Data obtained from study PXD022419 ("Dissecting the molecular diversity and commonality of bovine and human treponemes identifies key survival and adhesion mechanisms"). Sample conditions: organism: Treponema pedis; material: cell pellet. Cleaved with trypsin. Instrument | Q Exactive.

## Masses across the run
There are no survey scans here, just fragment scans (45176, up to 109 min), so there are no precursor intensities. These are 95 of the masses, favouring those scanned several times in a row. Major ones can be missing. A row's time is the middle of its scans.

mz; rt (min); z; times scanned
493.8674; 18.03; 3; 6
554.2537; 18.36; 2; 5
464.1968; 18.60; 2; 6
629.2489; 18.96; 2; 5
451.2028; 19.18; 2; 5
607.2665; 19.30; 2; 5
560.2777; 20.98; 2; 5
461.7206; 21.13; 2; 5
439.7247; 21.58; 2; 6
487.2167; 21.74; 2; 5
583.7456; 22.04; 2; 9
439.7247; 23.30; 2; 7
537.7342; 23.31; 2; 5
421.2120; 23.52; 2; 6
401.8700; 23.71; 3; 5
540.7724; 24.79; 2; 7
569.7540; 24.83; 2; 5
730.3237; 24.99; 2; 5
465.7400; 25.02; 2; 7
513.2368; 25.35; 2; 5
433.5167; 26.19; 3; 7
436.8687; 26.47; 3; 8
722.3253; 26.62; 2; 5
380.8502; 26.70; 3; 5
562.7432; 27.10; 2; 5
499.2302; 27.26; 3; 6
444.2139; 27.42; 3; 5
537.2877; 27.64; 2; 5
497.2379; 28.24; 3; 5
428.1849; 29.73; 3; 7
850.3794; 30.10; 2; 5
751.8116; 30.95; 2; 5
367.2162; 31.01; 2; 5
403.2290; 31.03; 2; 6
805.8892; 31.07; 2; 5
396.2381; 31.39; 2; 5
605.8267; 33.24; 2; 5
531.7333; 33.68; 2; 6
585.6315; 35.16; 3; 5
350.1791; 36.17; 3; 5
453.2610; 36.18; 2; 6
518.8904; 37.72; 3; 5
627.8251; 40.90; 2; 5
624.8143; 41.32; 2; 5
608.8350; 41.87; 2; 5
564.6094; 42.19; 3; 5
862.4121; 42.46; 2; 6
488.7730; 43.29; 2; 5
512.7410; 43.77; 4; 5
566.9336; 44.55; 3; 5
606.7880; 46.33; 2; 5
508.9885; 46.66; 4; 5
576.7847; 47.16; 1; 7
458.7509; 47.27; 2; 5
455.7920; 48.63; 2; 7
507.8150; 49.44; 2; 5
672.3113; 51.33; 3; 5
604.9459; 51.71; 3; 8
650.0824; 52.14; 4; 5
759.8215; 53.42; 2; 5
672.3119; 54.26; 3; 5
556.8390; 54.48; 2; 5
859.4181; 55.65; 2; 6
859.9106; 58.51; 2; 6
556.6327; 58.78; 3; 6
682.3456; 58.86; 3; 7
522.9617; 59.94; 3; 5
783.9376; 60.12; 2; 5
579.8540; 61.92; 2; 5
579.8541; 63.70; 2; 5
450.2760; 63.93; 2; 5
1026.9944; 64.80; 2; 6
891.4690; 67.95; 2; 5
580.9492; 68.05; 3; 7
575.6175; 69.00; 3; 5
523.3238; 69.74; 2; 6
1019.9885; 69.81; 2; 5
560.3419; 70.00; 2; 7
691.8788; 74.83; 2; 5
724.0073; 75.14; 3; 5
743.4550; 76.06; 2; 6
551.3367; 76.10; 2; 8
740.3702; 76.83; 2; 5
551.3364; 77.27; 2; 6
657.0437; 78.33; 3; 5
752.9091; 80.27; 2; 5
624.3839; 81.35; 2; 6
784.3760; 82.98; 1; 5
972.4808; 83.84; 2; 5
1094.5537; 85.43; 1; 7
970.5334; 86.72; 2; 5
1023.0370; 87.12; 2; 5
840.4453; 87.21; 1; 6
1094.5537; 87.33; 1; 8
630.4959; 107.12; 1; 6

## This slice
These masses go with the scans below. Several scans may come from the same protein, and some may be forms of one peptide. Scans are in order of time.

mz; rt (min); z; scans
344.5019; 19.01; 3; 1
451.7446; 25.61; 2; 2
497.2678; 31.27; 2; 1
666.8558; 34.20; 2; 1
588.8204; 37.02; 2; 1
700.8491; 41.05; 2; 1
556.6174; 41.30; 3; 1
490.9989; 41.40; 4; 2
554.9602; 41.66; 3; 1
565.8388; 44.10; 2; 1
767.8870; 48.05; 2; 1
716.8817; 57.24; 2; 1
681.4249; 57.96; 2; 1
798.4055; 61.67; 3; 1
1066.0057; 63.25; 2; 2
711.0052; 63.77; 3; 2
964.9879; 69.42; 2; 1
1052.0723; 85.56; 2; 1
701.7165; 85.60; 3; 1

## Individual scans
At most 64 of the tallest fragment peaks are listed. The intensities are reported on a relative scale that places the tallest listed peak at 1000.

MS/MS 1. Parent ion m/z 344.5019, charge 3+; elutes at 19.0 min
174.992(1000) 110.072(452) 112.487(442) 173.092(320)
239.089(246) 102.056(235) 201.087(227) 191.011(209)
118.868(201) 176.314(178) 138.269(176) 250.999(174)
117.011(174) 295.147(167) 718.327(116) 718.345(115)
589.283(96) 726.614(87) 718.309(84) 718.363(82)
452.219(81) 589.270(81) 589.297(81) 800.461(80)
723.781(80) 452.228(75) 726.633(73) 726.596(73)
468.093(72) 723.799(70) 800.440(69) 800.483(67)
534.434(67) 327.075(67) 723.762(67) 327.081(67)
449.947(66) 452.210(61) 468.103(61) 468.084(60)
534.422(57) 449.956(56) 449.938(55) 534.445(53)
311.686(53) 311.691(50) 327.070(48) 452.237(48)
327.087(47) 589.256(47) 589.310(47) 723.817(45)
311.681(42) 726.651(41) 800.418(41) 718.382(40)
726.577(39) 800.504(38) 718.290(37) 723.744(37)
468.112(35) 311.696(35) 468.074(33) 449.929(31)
Suggested sequence: IAEEHYNR
Match confidence: 35%
Fragment annotation:
174.992(1000) [n/a] 110.072(452) [H immonium] 112.487(442) [n/a] 173.092(320) [n/a]
239.089(246) [n/a] 102.056(235) [E immonium] 201.087(227) [n/a] 191.011(209) [n/a]
118.868(201) [n/a] 176.314(178) [n/a] 138.269(176) [n/a] 250.999(174) [n/a]
117.011(174) [n/a] 295.147(167) [y4²⁺] 718.327(116) [y5] 718.345(115) [n/a]
589.283(96) [y4] 726.614(87) [n/a] 718.309(84) [n/a] 718.363(82) [n/a]
452.219(81) [n/a] 589.270(81) [n/a] 589.297(81) [n/a] 800.461(80) [n/a]
723.781(80) [n/a] 452.228(75) [y3] 726.633(73) [n/a] 726.596(73) [n/a]
468.093(72) [n/a] 723.799(70) [n/a] 800.440(69) [n/a] 800.483(67) [n/a]
534.434(67) [n/a] 327.075(67) [n/a] 723.762(67) [n/a] 327.081(67) [n/a]
449.947(66) [n/a] 452.210(61) [n/a] 468.103(61) [n/a] 468.084(60) [n/a]
534.422(57) [n/a] 449.956(56) [n/a] 449.938(55) [n/a] 534.445(53) [n/a]
311.686(53) [n/a] 311.691(50) [n/a] 327.070(48) [n/a] 452.237(48) [n/a]
327.087(47) [n/a] 589.256(47) [n/a] 589.310(47) [n/a] 723.817(45) [n/a]
311.681(42) [n/a] 726.651(41) [n/a] 800.418(41) [n/a] 718.382(40) [n/a]
726.577(39) [n/a] 800.504(38) [n/a] 718.290(37) [n/a] 723.744(37) [n/a]
468.112(35) [n/a] 311.696(35) [n/a] 468.074(33) [n/a] 449.929(31) [n/a]

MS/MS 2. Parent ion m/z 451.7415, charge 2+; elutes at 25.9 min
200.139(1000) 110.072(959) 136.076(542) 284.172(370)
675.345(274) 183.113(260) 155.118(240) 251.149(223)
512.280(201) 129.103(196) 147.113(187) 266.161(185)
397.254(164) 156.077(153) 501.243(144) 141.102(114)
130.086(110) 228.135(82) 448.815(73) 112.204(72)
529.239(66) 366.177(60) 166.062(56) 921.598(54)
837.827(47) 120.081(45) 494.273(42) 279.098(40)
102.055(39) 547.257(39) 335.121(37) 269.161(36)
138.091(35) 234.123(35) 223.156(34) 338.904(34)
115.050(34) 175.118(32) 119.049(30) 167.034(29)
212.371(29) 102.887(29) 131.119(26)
Suggested sequence: NLYDIHK
Match confidence: 99%
Fragment annotation:
200.139(1000) [a2] 110.072(959) [H immonium] 136.076(542) [Y immonium] 284.172(370) [y2]
675.345(274) [y5] 183.113(260) [n/a] 155.118(240) [n/a] 251.149(223) [int. IH]
512.280(201) [y4] 129.103(196) [y1-H2O] 147.113(187) [y1] 266.161(185) [y2-H2O]
397.254(164) [y3] 156.077(153) [n/a] 501.243(144) [n/a] 141.102(114) [n/a]
130.086(110) [y1-NH3] 228.135(82) [b2] 448.815(73) [n/a] 112.204(72) [n/a]
529.239(66) [int. YDIH] 366.177(60) [int. DIH] 166.062(56) [n/a] 921.598(54) [n/a]
837.827(47) [n/a] 120.081(45) [n/a] 494.273(42) [y4-H2O] 279.098(40) [int. YD]
102.055(39) [n/a] 547.257(39) [n/a] 335.121(37) [n/a] 269.161(36) [n/a]
138.091(35) [n/a] 234.123(35) [n/a] 223.156(34) [int. IH-CO] 338.904(34) [n/a]
115.050(34) [n/a] 175.118(32) [n/a] 119.049(30) [n/a] 167.034(29) [n/a]
212.371(29) [n/a] 102.887(29) [n/a] 131.119(26) [n/a]

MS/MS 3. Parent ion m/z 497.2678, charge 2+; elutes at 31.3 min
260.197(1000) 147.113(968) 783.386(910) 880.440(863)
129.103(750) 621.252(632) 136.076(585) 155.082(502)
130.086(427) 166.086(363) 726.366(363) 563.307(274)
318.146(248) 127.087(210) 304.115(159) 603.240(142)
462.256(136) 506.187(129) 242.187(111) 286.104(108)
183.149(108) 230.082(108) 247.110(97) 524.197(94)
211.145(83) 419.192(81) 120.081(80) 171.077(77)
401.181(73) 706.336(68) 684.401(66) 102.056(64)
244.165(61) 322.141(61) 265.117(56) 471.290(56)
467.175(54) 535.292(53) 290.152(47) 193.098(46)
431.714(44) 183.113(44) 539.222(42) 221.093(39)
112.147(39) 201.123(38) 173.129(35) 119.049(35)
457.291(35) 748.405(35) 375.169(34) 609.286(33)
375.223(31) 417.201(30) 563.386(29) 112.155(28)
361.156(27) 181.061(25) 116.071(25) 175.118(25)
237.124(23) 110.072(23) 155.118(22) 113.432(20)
Suggested sequence: IPGYTSDIK
Match confidence: 99%
Fragment annotation:
260.197(1000) [y2] 147.113(968) [y1] 783.386(910) [y7] 880.440(863) [y8]
129.103(750) [y1-H2O] 621.252(632) [int. PGYTSD] 136.076(585) [Y immonium] 155.082(502) [int. PG]
130.086(427) [y1-NH3] 166.086(363) [n/a] 726.366(363) [y6] 563.307(274) [y5]
318.146(248) [int. PGY] 127.087(210) [int. PG-CO] 304.115(159) [int. TSD] 603.240(142) [n/a]
462.256(136) [y4] 506.187(129) [n/a] 242.187(111) [y2-H2O] 286.104(108) [int. TSD-H2O]
183.149(108) [a2] 230.082(108) [n/a] 247.110(97) [n/a] 524.197(94) [n/a]
211.145(83) [b2] 419.192(81) [int. PGYT] 120.081(80) [n/a] 171.077(77) [n/a]
401.181(73) [n/a] 706.336(68) [n/a] 684.401(66) [n/a] 102.056(64) [n/a]
244.165(61) [n/a] 322.141(61) [int. GYT] 265.117(56) [int. YT] 471.290(56) [n/a]
467.175(54) [int. YTSD] 535.292(53) [n/a] 290.152(47) [n/a] 193.098(46) [int. GY-CO]
431.714(44) [y8-H2O²⁺] 183.113(44) [n/a] 539.222(42) [n/a] 221.093(39) [int. GY]
112.147(39) [n/a] 201.123(38) [n/a] 173.129(35) [n/a] 119.049(35) [n/a]
457.291(35) [n/a] 748.405(35) [n/a] 375.169(34) [n/a] 609.286(33) [n/a]
375.223(31) [y3] 417.201(30) [int. TSDI] 563.386(29) [n/a] 112.155(28) [n/a]
361.156(27) [n/a] 181.061(25) [n/a] 116.071(25) [n/a] 175.118(25) [n/a]
237.124(23) [int. YT-CO] 110.072(23) [n/a] 155.118(22) [n/a] 113.432(20) [n/a]

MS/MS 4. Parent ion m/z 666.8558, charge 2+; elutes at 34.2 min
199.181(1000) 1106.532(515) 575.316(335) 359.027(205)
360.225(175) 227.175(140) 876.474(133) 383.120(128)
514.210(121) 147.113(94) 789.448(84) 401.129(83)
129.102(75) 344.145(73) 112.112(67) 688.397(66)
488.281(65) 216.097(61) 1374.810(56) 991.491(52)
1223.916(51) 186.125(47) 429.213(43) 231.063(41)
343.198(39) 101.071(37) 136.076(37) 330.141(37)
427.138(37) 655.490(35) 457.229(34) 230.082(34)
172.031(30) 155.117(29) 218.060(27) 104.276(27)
Suggested sequence: IIDDSTLSQNVK
Match confidence: 99%
Fragment annotation:
199.181(1000) [a2] 1106.532(515) [y10] 575.316(335) [y5] 359.027(205) [n/a]
360.225(175) [y3] 227.175(140) [b2] 876.474(133) [y8] 383.120(128) [n/a]
514.210(121) [n/a] 147.113(94) [y1] 789.448(84) [y7] 401.129(83) [n/a]
129.102(75) [y1-H2O] 344.145(73) [int. IDD] 112.112(67) [n/a] 688.397(66) [y6]
488.281(65) [y4] 216.097(61) [int. SQ] 1374.810(56) [n/a] 991.491(52) [y9]
1223.916(51) [n/a] 186.125(47) [n/a] 429.213(43) [n/a] 231.063(41) [int. DD]
343.198(39) [y3-NH3] 101.071(37) [Q immonium] 136.076(37) [n/a] 330.141(37) [int. SQN]
427.138(37) [n/a] 655.490(35) [n/a] 457.229(34) [b4] 230.082(34) [n/a]
172.031(30) [n/a] 155.117(29) [n/a] 218.060(27) [n/a] 104.276(27) [n/a]

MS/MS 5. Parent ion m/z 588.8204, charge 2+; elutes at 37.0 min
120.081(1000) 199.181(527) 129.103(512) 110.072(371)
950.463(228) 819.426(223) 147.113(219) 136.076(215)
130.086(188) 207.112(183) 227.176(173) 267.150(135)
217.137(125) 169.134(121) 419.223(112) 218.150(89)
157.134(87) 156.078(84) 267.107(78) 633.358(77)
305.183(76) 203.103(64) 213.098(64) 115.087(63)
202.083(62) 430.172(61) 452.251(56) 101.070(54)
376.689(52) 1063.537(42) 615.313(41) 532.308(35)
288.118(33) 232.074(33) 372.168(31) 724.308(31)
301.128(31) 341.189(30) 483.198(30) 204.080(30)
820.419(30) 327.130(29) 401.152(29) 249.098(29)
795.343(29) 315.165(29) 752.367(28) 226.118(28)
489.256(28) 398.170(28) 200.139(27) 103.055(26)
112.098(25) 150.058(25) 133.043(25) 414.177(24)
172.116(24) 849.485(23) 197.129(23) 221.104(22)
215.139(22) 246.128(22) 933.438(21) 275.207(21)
Suggested sequence: ILMGETLNSAK
Match confidence: 99%
Fragment annotation:
120.081(1000) [n/a] 199.181(527) [a2] 129.103(512) [y1-H2O] 110.072(371) [n/a]
950.463(228) [y9] 819.426(223) [y8] 147.113(219) [y1] 136.076(215) [n/a]
130.086(188) [y1-NH3] 207.112(183) [n/a] 227.176(173) [b2] 267.150(135) [n/a]
217.137(125) [n/a] 169.134(121) [n/a] 419.223(112) [y4] 218.150(89) [y2]
157.134(87) [n/a] 156.078(84) [n/a] 267.107(78) [n/a] 633.358(77) [y6]
305.183(76) [y3] 203.103(64) [n/a] 213.098(64) [n/a] 115.087(63) [n/a]
202.083(62) [n/a] 430.172(61) [n/a] 452.251(56) [n/a] 101.070(54) [n/a]
376.689(52) [n/a] 1063.537(42) [y10] 615.313(41) [n/a] 532.308(35) [y5]
288.118(33) [int. GET] 232.074(33) [n/a] 372.168(31) [n/a] 724.308(31) [n/a]
301.128(31) [n/a] 341.189(30) [n/a] 483.198(30) [n/a] 204.080(30) [n/a]
820.419(30) [n/a] 327.130(29) [n/a] 401.152(29) [n/a] 249.098(29) [n/a]
795.343(29) [n/a] 315.165(29) [int. LNS] 752.367(28) [n/a] 226.118(28) [n/a]
489.256(28) [n/a] 398.170(28) [n/a] 200.139(27) [y2-H2O] 103.055(26) [n/a]
112.098(25) [n/a] 150.058(25) [n/a] 133.043(25) [n/a] 414.177(24) [n/a]
172.116(24) [n/a] 849.485(23) [n/a] 197.129(23) [n/a] 221.104(22) [n/a]
215.139(22) [n/a] 246.128(22) [n/a] 933.438(21) [y9-NH3] 275.207(21) [n/a]
Likely interfering peptide: FFEHYAYAK, 2+, precursor 588.28. Ions: y4 452.251, y5 615.313, b5 724.308, b6 795.343

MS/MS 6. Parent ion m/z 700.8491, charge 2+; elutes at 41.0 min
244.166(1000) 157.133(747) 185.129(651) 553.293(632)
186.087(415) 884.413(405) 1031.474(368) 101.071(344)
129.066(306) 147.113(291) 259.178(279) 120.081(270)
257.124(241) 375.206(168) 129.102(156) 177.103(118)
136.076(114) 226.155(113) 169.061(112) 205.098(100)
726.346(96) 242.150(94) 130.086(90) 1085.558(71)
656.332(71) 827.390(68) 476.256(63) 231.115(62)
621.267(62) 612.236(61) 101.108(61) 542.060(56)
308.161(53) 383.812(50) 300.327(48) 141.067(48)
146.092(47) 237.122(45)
Suggested sequence: LAGQFGTSYTMPK
Match confidence: 99%
Fragment annotation:
244.166(1000) [y2] 157.133(747) [a2] 185.129(651) [b2] 553.293(632) [n/a]
186.087(415) [int. GQ] 884.413(405) [y8] 1031.474(368) [y9] 101.071(344) [Q immonium]
129.066(306) [int. AG] 147.113(291) [y1] 259.178(279) [n/a] 120.081(270) [F immonium]
257.124(241) [int. AGQ] 375.206(168) [y3] 129.102(156) [y1-H2O] 177.103(118) [int. FG-CO]
136.076(114) [Y immonium] 226.155(113) [y2-H2O] 169.061(112) [n/a] 205.098(100) [int. FG]
726.346(96) [y6] 242.150(94) [b3] 130.086(90) [y1-NH3] 1085.558(71) [n/a]
656.332(71) [n/a] 827.390(68) [y7] 476.256(63) [y4] 231.115(62) [n/a]
621.267(62) [n/a] 612.236(61) [n/a] 101.108(61) [K immonium] 542.060(56) [n/a]
308.161(53) [n/a] 383.812(50) [n/a] 300.327(48) [n/a] 141.067(48) [n/a]
146.092(47) [n/a] 237.122(45) [n/a]

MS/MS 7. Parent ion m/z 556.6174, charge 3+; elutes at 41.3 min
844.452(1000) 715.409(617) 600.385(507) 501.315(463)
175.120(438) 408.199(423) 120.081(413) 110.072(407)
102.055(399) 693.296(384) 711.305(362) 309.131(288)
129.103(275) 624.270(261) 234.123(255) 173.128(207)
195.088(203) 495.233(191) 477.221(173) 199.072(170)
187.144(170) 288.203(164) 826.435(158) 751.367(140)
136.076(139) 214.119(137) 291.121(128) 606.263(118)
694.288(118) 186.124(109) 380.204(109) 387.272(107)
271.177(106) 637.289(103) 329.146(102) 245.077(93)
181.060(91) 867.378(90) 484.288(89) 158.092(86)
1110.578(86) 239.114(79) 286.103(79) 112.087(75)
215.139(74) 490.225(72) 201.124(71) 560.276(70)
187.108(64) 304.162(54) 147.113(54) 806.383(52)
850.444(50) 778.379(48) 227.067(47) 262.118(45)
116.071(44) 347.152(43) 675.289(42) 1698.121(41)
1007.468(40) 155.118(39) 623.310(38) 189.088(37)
Suggested sequence: HGNVSESIEDVNVLR
Match confidence: 99%
Fragment annotation:
844.452(1000) [y7] 715.409(617) [y6] 600.385(507) [y5] 501.315(463) [y4]
175.120(438) [y1] 408.199(423) [b4] 120.081(413) [n/a] 110.072(407) [H immonium]
102.055(399) [E immonium] 693.296(384) [b7-H2O] 711.305(362) [b7] 309.131(288) [b3]
129.103(275) [n/a] 624.270(261) [b6] 234.123(255) [n/a] 173.128(207) [int. SI-CO]
195.088(203) [b2] 495.233(191) [b5] 477.221(173) [b9²⁺] 199.072(170) [n/a]
187.144(170) [n/a] 288.203(164) [y2] 826.435(158) [y7-H2O] 751.367(140) [n/a]
136.076(139) [n/a] 214.119(137) [int. NV] 291.121(128) [b3-H2O] 606.263(118) [b6-H2O]
694.288(118) [n/a] 186.124(109) [int. NV-CO] 380.204(109) [a4] 387.272(107) [y3]
271.177(106) [y2-NH3] 637.289(103) [n/a] 329.146(102) [int. DVN] 245.077(93) [int. ED]
181.060(91) [n/a] 867.378(90) [n/a] 484.288(89) [y4-NH3] 158.092(86) [y1-NH3]
1110.578(86) [n/a] 239.114(79) [b5-H2O²⁺] 286.103(79) [n/a] 112.087(75) [R-NH3 immonium]
215.139(74) [n/a] 490.225(72) [n/a] 201.124(71) [int. SI] 560.276(70) [n/a]
187.108(64) [int. VS] 304.162(54) [n/a] 147.113(54) [n/a] 806.383(52) [b8-H2O]
850.444(50) [n/a] 778.379(48) [n/a] 227.067(47) [int. ED-H2O] 262.118(45) [n/a]
116.071(44) [n/a] 347.152(43) [b7-H2O²⁺] 675.289(42) [n/a] 1698.121(41) [n/a]
1007.468(40) [n/a] 155.118(39) [n/a] 623.310(38) [n/a] 189.088(37) [n/a]

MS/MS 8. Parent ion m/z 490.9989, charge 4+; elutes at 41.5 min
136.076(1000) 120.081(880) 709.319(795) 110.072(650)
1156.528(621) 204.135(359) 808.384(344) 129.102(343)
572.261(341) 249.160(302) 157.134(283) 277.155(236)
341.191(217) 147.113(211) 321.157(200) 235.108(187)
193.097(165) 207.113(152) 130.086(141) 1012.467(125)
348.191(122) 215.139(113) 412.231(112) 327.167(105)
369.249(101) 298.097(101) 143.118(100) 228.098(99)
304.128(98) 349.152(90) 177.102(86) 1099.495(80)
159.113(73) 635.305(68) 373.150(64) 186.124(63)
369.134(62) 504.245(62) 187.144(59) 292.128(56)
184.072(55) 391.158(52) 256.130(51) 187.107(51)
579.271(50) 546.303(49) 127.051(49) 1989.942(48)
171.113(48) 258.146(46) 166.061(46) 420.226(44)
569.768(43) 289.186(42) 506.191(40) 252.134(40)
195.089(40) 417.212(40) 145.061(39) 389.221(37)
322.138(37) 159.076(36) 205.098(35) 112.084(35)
Suggested sequence: IYASSVALGSGFVHC(+57.02)AHGK
Match confidence: 99%
Fragment annotation:
136.076(1000) [Y immonium] 120.081(880) [F immonium] 709.319(795) [y6] 110.072(650) [H immonium]
1156.528(621) [y11] 204.135(359) [y2] 808.384(344) [y7] 129.102(343) [y1-H2O]
572.261(341) [y5] 249.160(302) [a2] 157.134(283) [n/a] 277.155(236) [b2]
341.191(217) [y3] 147.113(211) [y1] 321.157(200) [n/a] 235.108(187) [int. YA]
193.097(165) [n/a] 207.113(152) [int. YA-CO] 130.086(141) [y1-NH3] 1012.467(125) [y9]
348.191(122) [b3] 215.139(113) [n/a] 412.231(112) [y4] 327.167(105) [n/a]
369.249(101) [n/a] 298.097(101) [int. HC(+57.02)] 143.118(100) [int. VA-CO] 228.098(99) [n/a]
304.128(98) [int. YAS-H2O] 349.152(90) [int. GSGF] 177.102(86) [int. GF-CO] 1099.495(80) [y10]
159.113(73) [n/a] 635.305(68) [y12²⁺] 373.150(64) [n/a] 186.124(63) [y2-H2O]
369.134(62) [int. HC(+57.02)A] 504.245(62) [b5-H2O] 187.144(59) [n/a] 292.128(56) [int. SGF]
184.072(55) [n/a] 391.158(52) [n/a] 256.130(51) [n/a] 187.107(51) [y2-NH3]
579.271(50) [n/a] 546.303(49) [n/a] 127.051(49) [int. GS-H2O] 1989.942(48) [n/a]
171.113(48) [int. VA] 258.146(46) [int. SVA] 166.061(46) [n/a] 420.226(44) [n/a]
569.768(43) [y11-H2O²⁺] 289.186(42) [n/a] 506.191(40) [int. HC(+57.02)AH] 252.134(40) [n/a]
195.089(40) [int. HG] 417.212(40) [b4-H2O] 145.061(39) [int. GS] 389.221(37) [n/a]
322.138(37) [int. YAS] 159.076(36) [int. AS] 205.098(35) [int. GF] 112.084(35) [n/a]

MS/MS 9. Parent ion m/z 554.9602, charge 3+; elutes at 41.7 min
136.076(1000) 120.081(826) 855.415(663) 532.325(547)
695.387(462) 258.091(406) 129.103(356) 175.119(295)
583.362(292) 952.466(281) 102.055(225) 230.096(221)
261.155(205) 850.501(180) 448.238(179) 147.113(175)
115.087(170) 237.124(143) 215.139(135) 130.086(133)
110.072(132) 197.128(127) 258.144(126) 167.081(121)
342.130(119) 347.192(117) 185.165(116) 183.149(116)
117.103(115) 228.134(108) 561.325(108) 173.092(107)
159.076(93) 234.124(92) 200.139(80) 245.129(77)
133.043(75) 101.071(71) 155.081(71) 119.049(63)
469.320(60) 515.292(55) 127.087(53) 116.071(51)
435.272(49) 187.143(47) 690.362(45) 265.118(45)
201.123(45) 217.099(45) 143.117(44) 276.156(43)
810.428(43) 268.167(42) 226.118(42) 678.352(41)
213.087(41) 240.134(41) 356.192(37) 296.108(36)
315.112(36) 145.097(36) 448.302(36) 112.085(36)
Suggested sequence: KLNLPDEYEITAEK
Match confidence: 99%
Fragment annotation:
136.076(1000) [Y immonium] 120.081(826) [n/a] 855.415(663) [n/a] 532.325(547) [n/a]
695.387(462) [n/a] 258.091(406) [n/a] 129.103(356) [y1-H2O] 175.119(295) [n/a]
583.362(292) [n/a] 952.466(281) [n/a] 102.055(225) [E immonium] 230.096(221) [n/a]
261.155(205) [n/a] 850.501(180) [n/a] 448.238(179) [y4] 147.113(175) [y1]
115.087(170) [n/a] 237.124(143) [n/a] 215.139(135) [n/a] 130.086(133) [y1-NH3]
110.072(132) [n/a] 197.128(127) [n/a] 258.144(126) [y2-H2O] 167.081(121) [n/a]
342.130(119) [int. PDE] 347.192(117) [y3] 185.165(116) [n/a] 183.149(116) [n/a]
117.103(115) [n/a] 228.134(108) [n/a] 561.325(108) [y5] 173.092(107) [n/a]
159.076(93) [n/a] 234.124(92) [n/a] 200.139(80) [n/a] 245.129(77) [n/a]
133.043(75) [n/a] 101.071(71) [n/a] 155.081(71) [n/a] 119.049(63) [n/a]
469.320(60) [b4] 515.292(55) [n/a] 127.087(53) [n/a] 116.071(51) [n/a]
435.272(49) [n/a] 187.143(47) [n/a] 690.362(45) [y6] 265.118(45) [n/a]
201.123(45) [n/a] 217.099(45) [n/a] 143.117(44) [n/a] 276.156(43) [y2]
810.428(43) [b7] 268.167(42) [n/a] 226.118(42) [n/a] 678.352(41) [n/a]
213.087(41) [n/a] 240.134(41) [n/a] 356.192(37) [n/a] 296.108(36) [n/a]
315.112(36) [n/a] 145.097(36) [n/a] 448.302(36) [n/a] 112.085(36) [n/a]
Likely interfering peptide: ASPC(+57.02)YPFIR, 2+, precursor 555.78. Ions: b2 159.076, y1 175.119, y3 435.272, y4 532.325, y5 695.387, y6 855.415, y7 952.466

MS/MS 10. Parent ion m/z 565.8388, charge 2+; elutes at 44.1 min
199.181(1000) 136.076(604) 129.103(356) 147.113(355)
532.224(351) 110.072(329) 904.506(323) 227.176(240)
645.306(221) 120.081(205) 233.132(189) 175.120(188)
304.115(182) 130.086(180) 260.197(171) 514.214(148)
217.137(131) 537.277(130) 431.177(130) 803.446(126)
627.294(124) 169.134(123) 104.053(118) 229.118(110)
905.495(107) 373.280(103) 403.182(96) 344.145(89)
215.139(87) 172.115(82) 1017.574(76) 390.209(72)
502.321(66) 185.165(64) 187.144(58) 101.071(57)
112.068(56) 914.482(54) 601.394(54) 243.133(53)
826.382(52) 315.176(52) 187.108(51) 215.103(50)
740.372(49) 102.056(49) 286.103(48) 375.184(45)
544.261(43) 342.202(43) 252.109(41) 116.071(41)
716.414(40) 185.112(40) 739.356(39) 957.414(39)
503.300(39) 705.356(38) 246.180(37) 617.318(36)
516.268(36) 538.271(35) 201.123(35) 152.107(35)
Suggested sequence: ILTSDVEIIK
Match confidence: 99%
Fragment annotation:
199.181(1000) [a2] 136.076(604) [n/a] 129.103(356) [y1-H2O] 147.113(355) [y1]
532.224(351) [n/a] 110.072(329) [n/a] 904.506(323) [y8] 227.176(240) [b2]
645.306(221) [n/a] 120.081(205) [n/a] 233.132(189) [n/a] 175.120(188) [n/a]
304.115(182) [int. TSD] 130.086(180) [y1-NH3] 260.197(171) [y2] 514.214(148) [n/a]
217.137(131) [n/a] 537.277(130) [n/a] 431.177(130) [int. SDVE] 803.446(126) [y7]
627.294(124) [n/a] 169.134(123) [n/a] 104.053(118) [n/a] 229.118(110) [n/a]
905.495(107) [n/a] 373.280(103) [y3] 403.182(96) [int. TSDV] 344.145(89) [int. DVE]
215.139(87) [n/a] 172.115(82) [n/a] 1017.574(76) [y9] 390.209(72) [n/a]
502.321(66) [y4] 185.165(64) [n/a] 187.144(58) [n/a] 101.071(57) [n/a]
112.068(56) [n/a] 914.482(54) [n/a] 601.394(54) [y5] 243.133(53) [n/a]
826.382(52) [n/a] 315.176(52) [n/a] 187.108(51) [n/a] 215.103(50) [n/a]
740.372(49) [b7-H2O] 102.056(49) [E immonium] 286.103(48) [int. TSD-H2O] 375.184(45) [n/a]
544.261(43) [n/a] 342.202(43) [int. VEI] 252.109(41) [n/a] 116.071(41) [n/a]
716.414(40) [y6] 185.112(40) [n/a] 739.356(39) [n/a] 957.414(39) [n/a]
503.300(39) [n/a] 705.356(38) [n/a] 246.180(37) [n/a] 617.318(36) [n/a]
516.268(36) [n/a] 538.271(35) [n/a] 201.123(35) [n/a] 152.107(35) [n/a]

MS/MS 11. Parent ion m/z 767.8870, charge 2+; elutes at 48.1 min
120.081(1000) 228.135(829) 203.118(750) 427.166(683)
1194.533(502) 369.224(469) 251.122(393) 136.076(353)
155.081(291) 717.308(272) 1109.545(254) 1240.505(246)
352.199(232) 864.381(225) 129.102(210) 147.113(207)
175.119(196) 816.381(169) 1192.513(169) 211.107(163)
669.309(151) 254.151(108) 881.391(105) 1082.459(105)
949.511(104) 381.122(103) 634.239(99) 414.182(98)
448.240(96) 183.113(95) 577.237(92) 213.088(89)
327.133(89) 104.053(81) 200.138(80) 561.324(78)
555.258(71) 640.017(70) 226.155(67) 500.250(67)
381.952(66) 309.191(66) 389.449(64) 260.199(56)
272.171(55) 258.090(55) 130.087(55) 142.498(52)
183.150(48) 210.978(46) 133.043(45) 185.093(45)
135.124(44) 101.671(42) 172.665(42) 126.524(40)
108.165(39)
Relative to scan 9, the neutral mass is about 128.10 Da lighter. Shared peaks include that scan's y1, y4 and y5.
Suggested sequence: LNLPDEYEITAEK
Match confidence: 90%
Fragment annotation:
120.081(1000) [n/a] 228.135(829) [b2] 203.118(750) [n/a] 427.166(683) [n/a]
1194.533(502) [n/a] 369.224(469) [n/a] 251.122(393) [n/a] 136.076(353) [Y immonium]
155.081(291) [n/a] 717.308(272) [n/a] 1109.545(254) [n/a] 1240.505(246) [n/a]
352.199(232) [n/a] 864.381(225) [n/a] 129.102(210) [y1-H2O] 147.113(207) [y1]
175.119(196) [n/a] 816.381(169) [n/a] 1192.513(169) [n/a] 211.107(163) [b2-NH3]
669.309(151) [n/a] 254.151(108) [n/a] 881.391(105) [n/a] 1082.459(105) [n/a]
949.511(104) [n/a] 381.122(103) [n/a] 634.239(99) [int. PDEYE] 414.182(98) [n/a]
448.240(96) [y4] 183.113(95) [n/a] 577.237(92) [n/a] 213.088(89) [n/a]
327.133(89) [n/a] 104.053(81) [n/a] 200.138(80) [a2] 561.324(78) [y5]
555.258(71) [n/a] 640.017(70) [n/a] 226.155(67) [n/a] 500.250(67) [n/a]
381.952(66) [n/a] 309.191(66) [n/a] 389.449(64) [n/a] 260.199(56) [n/a]
272.171(55) [n/a] 258.090(55) [n/a] 130.087(55) [y1-NH3] 142.498(52) [n/a]
183.150(48) [n/a] 210.978(46) [n/a] 133.043(45) [n/a] 185.093(45) [n/a]
135.124(44) [n/a] 101.671(42) [n/a] 172.665(42) [n/a] 126.524(40) [n/a]
108.165(39) [n/a]

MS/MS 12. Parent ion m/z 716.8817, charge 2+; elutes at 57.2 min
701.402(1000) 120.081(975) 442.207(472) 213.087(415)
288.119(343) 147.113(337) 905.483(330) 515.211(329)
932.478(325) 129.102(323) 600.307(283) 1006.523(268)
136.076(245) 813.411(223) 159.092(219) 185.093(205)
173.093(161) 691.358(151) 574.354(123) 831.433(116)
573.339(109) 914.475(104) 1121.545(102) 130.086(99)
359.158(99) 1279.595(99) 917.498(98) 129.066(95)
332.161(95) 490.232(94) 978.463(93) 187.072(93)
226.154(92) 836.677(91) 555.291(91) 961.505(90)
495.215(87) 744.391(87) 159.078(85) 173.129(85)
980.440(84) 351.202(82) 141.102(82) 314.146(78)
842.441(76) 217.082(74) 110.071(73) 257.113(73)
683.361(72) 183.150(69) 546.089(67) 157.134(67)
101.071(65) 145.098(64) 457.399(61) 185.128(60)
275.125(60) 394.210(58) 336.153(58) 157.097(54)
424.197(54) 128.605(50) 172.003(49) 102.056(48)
Suggested sequence: TADALGLSLDELSK
Match confidence: 90%
Fragment annotation:
701.402(1000) [n/a] 120.081(975) [n/a] 442.207(472) [n/a] 213.087(415) [n/a]
288.119(343) [b3] 147.113(337) [y1] 905.483(330) [n/a] 515.211(329) [n/a]
932.478(325) [n/a] 129.102(323) [y1-H2O] 600.307(283) [n/a] 1006.523(268) [n/a]
136.076(245) [n/a] 813.411(223) [n/a] 159.092(219) [n/a] 185.093(205) [n/a]
173.093(161) [b2] 691.358(151) [n/a] 574.354(123) [n/a] 831.433(116) [n/a]
573.339(109) [n/a] 914.475(104) [n/a] 1121.545(102) [n/a] 130.086(99) [y1-NH3]
359.158(99) [b4] 1279.595(99) [n/a] 917.498(98) [n/a] 129.066(95) [n/a]
332.161(95) [n/a] 490.232(94) [n/a] 978.463(93) [n/a] 187.072(93) [n/a]
226.154(92) [n/a] 836.677(91) [n/a] 555.291(91) [n/a] 961.505(90) [y9]
495.215(87) [n/a] 744.391(87) [n/a] 159.078(85) [n/a] 173.129(85) [n/a]
980.440(84) [n/a] 351.202(82) [n/a] 141.102(82) [n/a] 314.146(78) [n/a]
842.441(76) [n/a] 217.082(74) [n/a] 110.071(73) [n/a] 257.113(73) [n/a]
683.361(72) [n/a] 183.150(69) [n/a] 546.089(67) [n/a] 157.134(67) [n/a]
101.071(65) [n/a] 145.098(64) [a2] 457.399(61) [n/a] 185.128(60) [n/a]
275.125(60) [n/a] 394.210(58) [n/a] 336.153(58) [n/a] 157.097(54) [n/a]
424.197(54) [n/a] 128.605(50) [n/a] 172.003(49) [n/a] 102.056(48) [E immonium]
Likely interfering peptide: KPFSLGGGSTPDTGFPSWAIK, 3+, precursor 717.37. Ions: b2 226.154, b5 573.339, y6 701.402, b9 831.433, y8 905.483, b10 932.478

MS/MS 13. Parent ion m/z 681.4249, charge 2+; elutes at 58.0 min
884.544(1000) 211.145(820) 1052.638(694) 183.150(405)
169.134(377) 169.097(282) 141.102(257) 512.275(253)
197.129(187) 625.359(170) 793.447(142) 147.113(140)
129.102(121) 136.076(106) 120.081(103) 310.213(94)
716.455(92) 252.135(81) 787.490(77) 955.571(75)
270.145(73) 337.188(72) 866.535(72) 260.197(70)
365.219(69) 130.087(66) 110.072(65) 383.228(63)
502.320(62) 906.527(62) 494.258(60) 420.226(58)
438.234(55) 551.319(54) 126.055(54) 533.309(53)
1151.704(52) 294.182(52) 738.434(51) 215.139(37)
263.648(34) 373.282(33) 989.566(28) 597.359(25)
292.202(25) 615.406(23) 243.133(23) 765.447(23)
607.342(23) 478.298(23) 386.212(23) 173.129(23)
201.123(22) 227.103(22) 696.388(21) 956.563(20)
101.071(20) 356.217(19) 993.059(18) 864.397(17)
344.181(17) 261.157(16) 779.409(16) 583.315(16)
Suggested sequence: IPVPAPATLEILK
Match confidence: 99%
Fragment annotation:
884.544(1000) [y8] 211.145(820) [b2] 1052.638(694) [y10] 183.150(405) [a2]
169.134(377) [int. PV-CO] 169.097(282) [int. PA] 141.102(257) [int. PA-CO] 512.275(253) [int. PATLE]
197.129(187) [int. PV] 625.359(170) [int. PATLEI] 793.447(142) [n/a] 147.113(140) [y1]
129.102(121) [y1-H2O] 136.076(106) [n/a] 120.081(103) [n/a] 310.213(94) [b3]
716.455(92) [y6] 252.135(81) [int. PAT-H2O] 787.490(77) [y7] 955.571(75) [y9]
270.145(73) [int. PAT] 337.188(72) [int. PAPA] 866.535(72) [y8-H2O] 260.197(70) [y2]
365.219(69) [int. PVPA] 130.087(66) [y1-NH3] 110.072(65) [n/a] 383.228(63) [int. PATL]
502.320(62) [y4] 906.527(62) [n/a] 494.258(60) [n/a] 420.226(58) [n/a]
438.234(55) [int. PAPAT] 551.319(54) [int. PAPATL] 126.055(54) [n/a] 533.309(53) [int. PVPAPA]
1151.704(52) [y11] 294.182(52) [int. PVP] 738.434(51) [n/a] 215.139(37) [int. TL]
263.648(34) [n/a] 373.282(33) [y3] 989.566(28) [b10] 597.359(25) [n/a]
292.202(25) [b3-H2O] 615.406(23) [y5] 243.133(23) [int. LE] 765.447(23) [n/a]
607.342(23) [n/a] 478.298(23) [b5] 386.212(23) [n/a] 173.129(23) [n/a]
201.123(22) [n/a] 227.103(22) [n/a] 696.388(21) [n/a] 956.563(20) [n/a]
101.071(20) [n/a] 356.217(19) [int. LEI] 993.059(18) [n/a] 864.397(17) [n/a]
344.181(17) [int. TLE] 261.157(16) [n/a] 779.409(16) [n/a] 583.315(16) [n/a]

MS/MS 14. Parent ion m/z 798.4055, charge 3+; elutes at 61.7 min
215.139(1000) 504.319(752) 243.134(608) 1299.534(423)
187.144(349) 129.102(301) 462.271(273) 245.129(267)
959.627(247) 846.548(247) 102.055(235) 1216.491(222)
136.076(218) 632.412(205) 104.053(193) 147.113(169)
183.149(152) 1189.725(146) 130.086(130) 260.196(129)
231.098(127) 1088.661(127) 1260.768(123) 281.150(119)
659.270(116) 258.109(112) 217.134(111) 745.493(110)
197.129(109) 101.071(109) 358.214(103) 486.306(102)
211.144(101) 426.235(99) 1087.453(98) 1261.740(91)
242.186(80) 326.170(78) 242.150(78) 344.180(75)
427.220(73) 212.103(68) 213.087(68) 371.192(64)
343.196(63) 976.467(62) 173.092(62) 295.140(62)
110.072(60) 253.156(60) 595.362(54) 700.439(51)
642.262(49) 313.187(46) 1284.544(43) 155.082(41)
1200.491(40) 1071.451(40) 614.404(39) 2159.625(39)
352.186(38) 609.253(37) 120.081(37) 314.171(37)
Suggested sequence: TIQYVNQLNLETSYTYPFAK
Match confidence: 90%
Fragment annotation:
215.139(1000) [b2] 504.319(752) [n/a] 243.134(608) [n/a] 1299.534(423) [n/a]
187.144(349) [a2] 129.102(301) [y1-H2O] 462.271(273) [y4] 245.129(267) [n/a]
959.627(247) [n/a] 846.548(247) [n/a] 102.055(235) [E immonium] 1216.491(222) [n/a]
136.076(218) [Y immonium] 632.412(205) [n/a] 104.053(193) [n/a] 147.113(169) [y1]
183.149(152) [n/a] 1189.725(146) [n/a] 130.086(130) [y1-NH3] 260.196(129) [n/a]
231.098(127) [n/a] 1088.661(127) [n/a] 1260.768(123) [n/a] 281.150(119) [n/a]
659.270(116) [n/a] 258.109(112) [n/a] 217.134(111) [n/a] 745.493(110) [n/a]
197.129(109) [b2-H2O] 101.071(109) [Q immonium] 358.214(103) [n/a] 486.306(102) [n/a]
211.144(101) [n/a] 426.235(99) [n/a] 1087.453(98) [n/a] 1261.740(91) [n/a]
242.186(80) [n/a] 326.170(78) [b3-NH3] 242.150(78) [n/a] 344.180(75) [int. LET]
427.220(73) [n/a] 212.103(68) [n/a] 213.087(68) [n/a] 371.192(64) [n/a]
343.196(63) [b3] 976.467(62) [y8] 173.092(62) [n/a] 295.140(62) [n/a]
110.072(60) [n/a] 253.156(60) [n/a] 595.362(54) [n/a] 700.439(51) [n/a]
642.262(49) [n/a] 313.187(46) [n/a] 1284.544(43) [n/a] 155.082(41) [n/a]
1200.491(40) [n/a] 1071.451(40) [n/a] 614.404(39) [n/a] 2159.625(39) [n/a]
352.186(38) [n/a] 609.253(37) [n/a] 120.081(37) [F immonium] 314.171(37) [n/a]
Likely interfering peptide: LEAGM(+15.99)PLYGHEMNEETLATELTLKPFIK, 4+, precursor 798.66. Ions: b2 243.134, y2 260.196, b3 314.171, b4 371.192, y4 504.319, y5 632.412, y6 745.493, y7 846.548, y8 959.627, y10 1189.725

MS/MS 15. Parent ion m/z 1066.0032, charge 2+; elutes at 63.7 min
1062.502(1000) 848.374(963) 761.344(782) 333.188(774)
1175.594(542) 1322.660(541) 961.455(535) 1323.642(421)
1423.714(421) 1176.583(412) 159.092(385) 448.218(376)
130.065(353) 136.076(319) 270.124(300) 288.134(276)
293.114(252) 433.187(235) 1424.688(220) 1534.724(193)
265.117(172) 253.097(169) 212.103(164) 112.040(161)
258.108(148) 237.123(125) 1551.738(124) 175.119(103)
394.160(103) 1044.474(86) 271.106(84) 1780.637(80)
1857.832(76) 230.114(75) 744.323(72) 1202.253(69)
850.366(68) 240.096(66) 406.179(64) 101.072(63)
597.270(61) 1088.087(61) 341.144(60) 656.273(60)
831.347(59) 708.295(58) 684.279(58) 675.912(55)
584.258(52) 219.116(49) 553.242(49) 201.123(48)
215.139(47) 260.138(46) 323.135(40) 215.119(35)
Suggested sequence: WTYEQTFLTLSPTDDTGR
Match confidence: 99%
Fragment annotation:
1062.502(1000) [y10] 848.374(963) [y8] 761.344(782) [y7] 333.188(774) [y3]
1175.594(542) [y11] 1322.660(541) [y12] 961.455(535) [y9] 1323.642(421) [n/a]
1423.714(421) [y13] 1176.583(412) [n/a] 159.092(385) [W immonium] 448.218(376) [y4]
130.065(353) [n/a] 136.076(319) [Y immonium] 270.124(300) [b2-H2O] 288.134(276) [b2]
293.114(252) [int. YE] 433.187(235) [b3-H2O] 1424.688(220) [n/a] 1534.724(193) [y14-NH3]
265.117(172) [int. TY] 253.097(169) [n/a] 212.103(164) [int. QT-H2O] 112.040(161) [n/a]
258.108(148) [int. EQ] 237.123(125) [int. TY-CO] 1551.738(124) [n/a] 175.119(103) [y1]
394.160(103) [int. TYE] 1044.474(86) [n/a] 271.106(84) [n/a] 1780.637(80) [n/a]
1857.832(76) [n/a] 230.114(75) [int. QT] 744.323(72) [y7-NH3] 1202.253(69) [n/a]
850.366(68) [n/a] 240.096(66) [int. EQ-H2O] 406.179(64) [n/a] 101.072(63) [Q immonium]
597.270(61) [n/a] 1088.087(61) [n/a] 341.144(60) [n/a] 656.273(60) [n/a]
831.347(59) [y8-NH3] 708.295(58) [b5] 684.279(58) [n/a] 675.912(55) [n/a]
584.258(52) [n/a] 219.116(49) [n/a] 553.242(49) [n/a] 201.123(48) [int. LS]
215.139(47) [int. LT] 260.138(46) [a2] 323.135(40) [n/a] 215.119(35) [n/a]

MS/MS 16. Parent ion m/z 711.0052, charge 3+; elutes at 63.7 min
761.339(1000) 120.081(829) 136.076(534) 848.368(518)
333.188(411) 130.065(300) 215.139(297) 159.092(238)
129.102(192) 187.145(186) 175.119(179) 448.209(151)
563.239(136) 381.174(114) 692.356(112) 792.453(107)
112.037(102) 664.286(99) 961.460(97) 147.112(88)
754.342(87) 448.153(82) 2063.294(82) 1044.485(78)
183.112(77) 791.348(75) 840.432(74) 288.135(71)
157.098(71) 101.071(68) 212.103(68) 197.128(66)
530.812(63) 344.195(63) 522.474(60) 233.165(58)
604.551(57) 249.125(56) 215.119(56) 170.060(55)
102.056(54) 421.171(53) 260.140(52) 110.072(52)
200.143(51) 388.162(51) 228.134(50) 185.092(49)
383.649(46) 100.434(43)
The same neutral mass as scan 15, in a different charge state and at about the same time. The peaks in common include that scan's b2, y1, y3, y4, y7, y8 and y9.
Suggested sequence: WTYEQTFLTLSPTDDTGR
Match confidence: 99%
Fragment annotation:
761.339(1000) [y7] 120.081(829) [F immonium] 136.076(534) [Y immonium] 848.368(518) [y8]
333.188(411) [y3] 130.065(300) [n/a] 215.139(297) [int. LT] 159.092(238) [W immonium]
129.102(192) [n/a] 187.145(186) [int. LT-CO] 175.119(179) [y1] 448.209(151) [y4]
563.239(136) [y5] 381.174(114) [y7²⁺] 692.356(112) [n/a] 792.453(107) [n/a]
112.037(102) [n/a] 664.286(99) [y6] 961.460(97) [y9] 147.112(88) [n/a]
754.342(87) [n/a] 448.153(82) [n/a] 2063.294(82) [n/a] 1044.485(78) [y10-H2O]
183.112(77) [n/a] 791.348(75) [b6-H2O] 840.432(74) [n/a] 288.135(71) [b2]
157.098(71) [int. SP-CO] 101.071(68) [Q immonium] 212.103(68) [n/a] 197.128(66) [int. LT-H2O]
530.812(63) [n/a] 344.195(63) [n/a] 522.474(60) [n/a] 233.165(58) [n/a]
604.551(57) [n/a] 249.125(56) [int. TF] 215.119(56) [n/a] 170.060(55) [n/a]
102.056(54) [E immonium] 421.171(53) [int. YEQ] 260.140(52) [a2] 110.072(52) [n/a]
200.143(51) [n/a] 388.162(51) [n/a] 228.134(50) [n/a] 185.092(49) [int. SP]
383.649(46) [n/a] 100.434(43) [n/a]

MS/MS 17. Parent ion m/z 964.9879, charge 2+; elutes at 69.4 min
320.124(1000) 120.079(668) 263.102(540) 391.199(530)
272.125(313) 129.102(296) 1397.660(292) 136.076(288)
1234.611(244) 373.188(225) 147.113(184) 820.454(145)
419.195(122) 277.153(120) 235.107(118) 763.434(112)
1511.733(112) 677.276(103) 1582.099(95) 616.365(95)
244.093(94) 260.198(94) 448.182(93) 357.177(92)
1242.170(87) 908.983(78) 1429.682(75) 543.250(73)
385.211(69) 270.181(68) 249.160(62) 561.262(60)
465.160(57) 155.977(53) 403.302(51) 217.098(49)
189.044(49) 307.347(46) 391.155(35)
Suggested sequence: FDGVLYADDIGFNEIIK
Match confidence: 99%
Fragment annotation:
320.124(1000) [b3] 120.079(668) [F immonium] 263.102(540) [b2] 391.199(530) [a4]
272.125(313) [int. DGV] 129.102(296) [y1-H2O] 1397.660(292) [n/a] 136.076(288) [Y immonium]
1234.611(244) [n/a] 373.188(225) [n/a] 147.113(184) [y1] 820.454(145) [y7]
419.195(122) [b4] 277.153(120) [int. LY] 235.107(118) [a2] 763.434(112) [y6]
1511.733(112) [n/a] 677.276(103) [n/a] 1582.099(95) [n/a] 616.365(95) [y5]
244.093(94) [int. NE] 260.198(94) [y2] 448.182(93) [int. GFNE] 357.177(92) [int. NEI]
1242.170(87) [n/a] 908.983(78) [n/a] 1429.682(75) [n/a] 543.250(73) [n/a]
385.211(69) [int. DGVL] 270.181(68) [int. GVL] 249.160(62) [int. LY-CO] 561.262(60) [n/a]
465.160(57) [int. YADD] 155.977(53) [n/a] 403.302(51) [n/a] 217.098(49) [n/a]
189.044(49) [n/a] 307.347(46) [n/a] 391.155(35) [n/a]

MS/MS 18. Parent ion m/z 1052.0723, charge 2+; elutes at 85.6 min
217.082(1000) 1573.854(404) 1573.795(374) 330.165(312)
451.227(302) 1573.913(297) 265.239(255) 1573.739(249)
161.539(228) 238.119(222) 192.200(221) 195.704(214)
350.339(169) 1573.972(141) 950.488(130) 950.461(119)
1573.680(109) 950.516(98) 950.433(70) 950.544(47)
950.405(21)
Suggested sequence: SELVTPTGAAILATIVDEFR
Match confidence: 90%
Fragment annotation:
217.082(1000) [b2] 1573.854(404) [y15] 1573.795(374) [n/a] 330.165(312) [b3]
451.227(302) [y3] 1573.913(297) [n/a] 265.239(255) [n/a] 1573.739(249) [n/a]
161.539(228) [n/a] 238.119(222) [n/a] 192.200(221) [n/a] 195.704(214) [n/a]
350.339(169) [n/a] 1573.972(141) [n/a] 950.488(130) [y8] 950.461(119) [n/a]
1573.680(109) [n/a] 950.516(98) [n/a] 950.433(70) [n/a] 950.544(47) [n/a]
950.405(21) [n/a]

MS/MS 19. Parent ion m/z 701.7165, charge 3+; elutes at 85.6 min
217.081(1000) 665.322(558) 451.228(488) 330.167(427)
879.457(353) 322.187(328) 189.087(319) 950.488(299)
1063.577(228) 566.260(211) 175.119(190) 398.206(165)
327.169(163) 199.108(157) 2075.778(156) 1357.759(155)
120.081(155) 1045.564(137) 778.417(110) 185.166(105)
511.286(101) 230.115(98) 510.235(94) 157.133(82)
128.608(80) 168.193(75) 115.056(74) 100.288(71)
The same neutral mass as scan 18, at another charge and at about the same time. Recurring here: that scan's b2, b3, y3 and y8.
Suggested sequence: SELVTPTGAAILATIVDEFR
Match confidence: 99%
Fragment annotation:
217.081(1000) [b2] 665.322(558) [y5] 451.228(488) [y3] 330.167(427) [b3]
879.457(353) [y7] 322.187(328) [y2] 189.087(319) [a2] 950.488(299) [y8]
1063.577(228) [y9] 566.260(211) [y4] 175.119(190) [y1] 398.206(165) [int. PTGAA]
327.169(163) [int. PTGA] 199.108(157) [int. TP] 2075.778(156) [n/a] 1357.759(155) [y13-H2O]
120.081(155) [F immonium] 1045.564(137) [y9-H2O] 778.417(110) [y6] 185.166(105) [n/a]
511.286(101) [int. PTGAAI] 230.115(98) [int. TGA] 510.235(94) [n/a] 157.133(82) [n/a]
128.608(80) [n/a] 168.193(75) [n/a] 115.056(74) [n/a] 100.288(71) [n/a]

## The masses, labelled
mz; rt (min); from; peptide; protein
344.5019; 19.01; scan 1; IAEEHYNR (only a guess); Capsule assembly Wzi family protein (S5ZVR6), if the peptide is right
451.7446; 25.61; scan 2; NLYDIHK; Putative nickel insertion protein (S5ZL69)
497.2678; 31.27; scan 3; IPGYTSDIK; Putative nickel insertion protein (S5ZL69)
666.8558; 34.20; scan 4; IIDDSTLSQNVK; Putative nickel insertion protein (S5ZL69)
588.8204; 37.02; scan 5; ILMGETLNSAK; Putative nickel insertion protein (S5ZL69)
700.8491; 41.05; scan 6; LAGQFGTSYTMPK; Capsule assembly Wzi family protein (S5ZVR6)
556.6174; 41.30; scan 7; HGNVSESIEDVNVLR; Capsule assembly Wzi family protein (S5ZVR6)
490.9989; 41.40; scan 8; IYASSVALGSGFVHC(+57.02)AHGK; Putative nickel insertion protein (S5ZL69)
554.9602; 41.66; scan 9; KLNLPDEYEITAEK; Putative nickel insertion protein (S5ZL69)
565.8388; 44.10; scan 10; ILTSDVEIIK; Capsule assembly Wzi family protein (S5ZVR6)
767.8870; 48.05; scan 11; LNLPDEYEITAEK; Putative nickel insertion protein (S5ZL69)
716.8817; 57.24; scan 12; TADALGLSLDELSK; Putative nickel insertion protein (S5ZL69)
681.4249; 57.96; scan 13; IPVPAPATLEILK; Putative nickel insertion protein (S5ZL69)
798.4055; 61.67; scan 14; TIQYVNQLNLETSYTYPFAK; Capsule assembly Wzi family protein (S5ZVR6)
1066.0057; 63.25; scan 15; WTYEQTFLTLSPTDDTGR; Capsule assembly Wzi family protein (S5ZVR6)
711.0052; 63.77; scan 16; WTYEQTFLTLSPTDDTGR; Capsule assembly Wzi family protein (S5ZVR6)
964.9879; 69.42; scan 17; FDGVLYADDIGFNEIIK; Capsule assembly Wzi family protein (S5ZVR6)
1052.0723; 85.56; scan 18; SELVTPTGAAILATIVDEFR; Putative nickel insertion protein (S5ZL69)
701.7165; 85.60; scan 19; SELVTPTGAAILATIVDEFR; Putative nickel insertion protein (S5ZL69)

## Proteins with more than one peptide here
- Scans 2, 3, 4, 5, 8, 9, 11, 12, 13, 18 and 19: 10 peptides of Putative nickel insertion protein (TPE_0826, S5ZL69, Treponema pedis). These scans cover residues 36-49, 135-153, 207-238, 242-270, 297-307 and 435-448 of its 454 residues.
- Scans 6, 7, 10, 14, 15, 16 and 17: 6 peptides of Capsule assembly Wzi family protein (TPE_1931, S5ZVR6, Treponema pedis). These scans cover residues 219-236, 312-328, 337-349, 425-439, 477-496 and 528-537 of its 567 residues. Scan 1 may belong here too.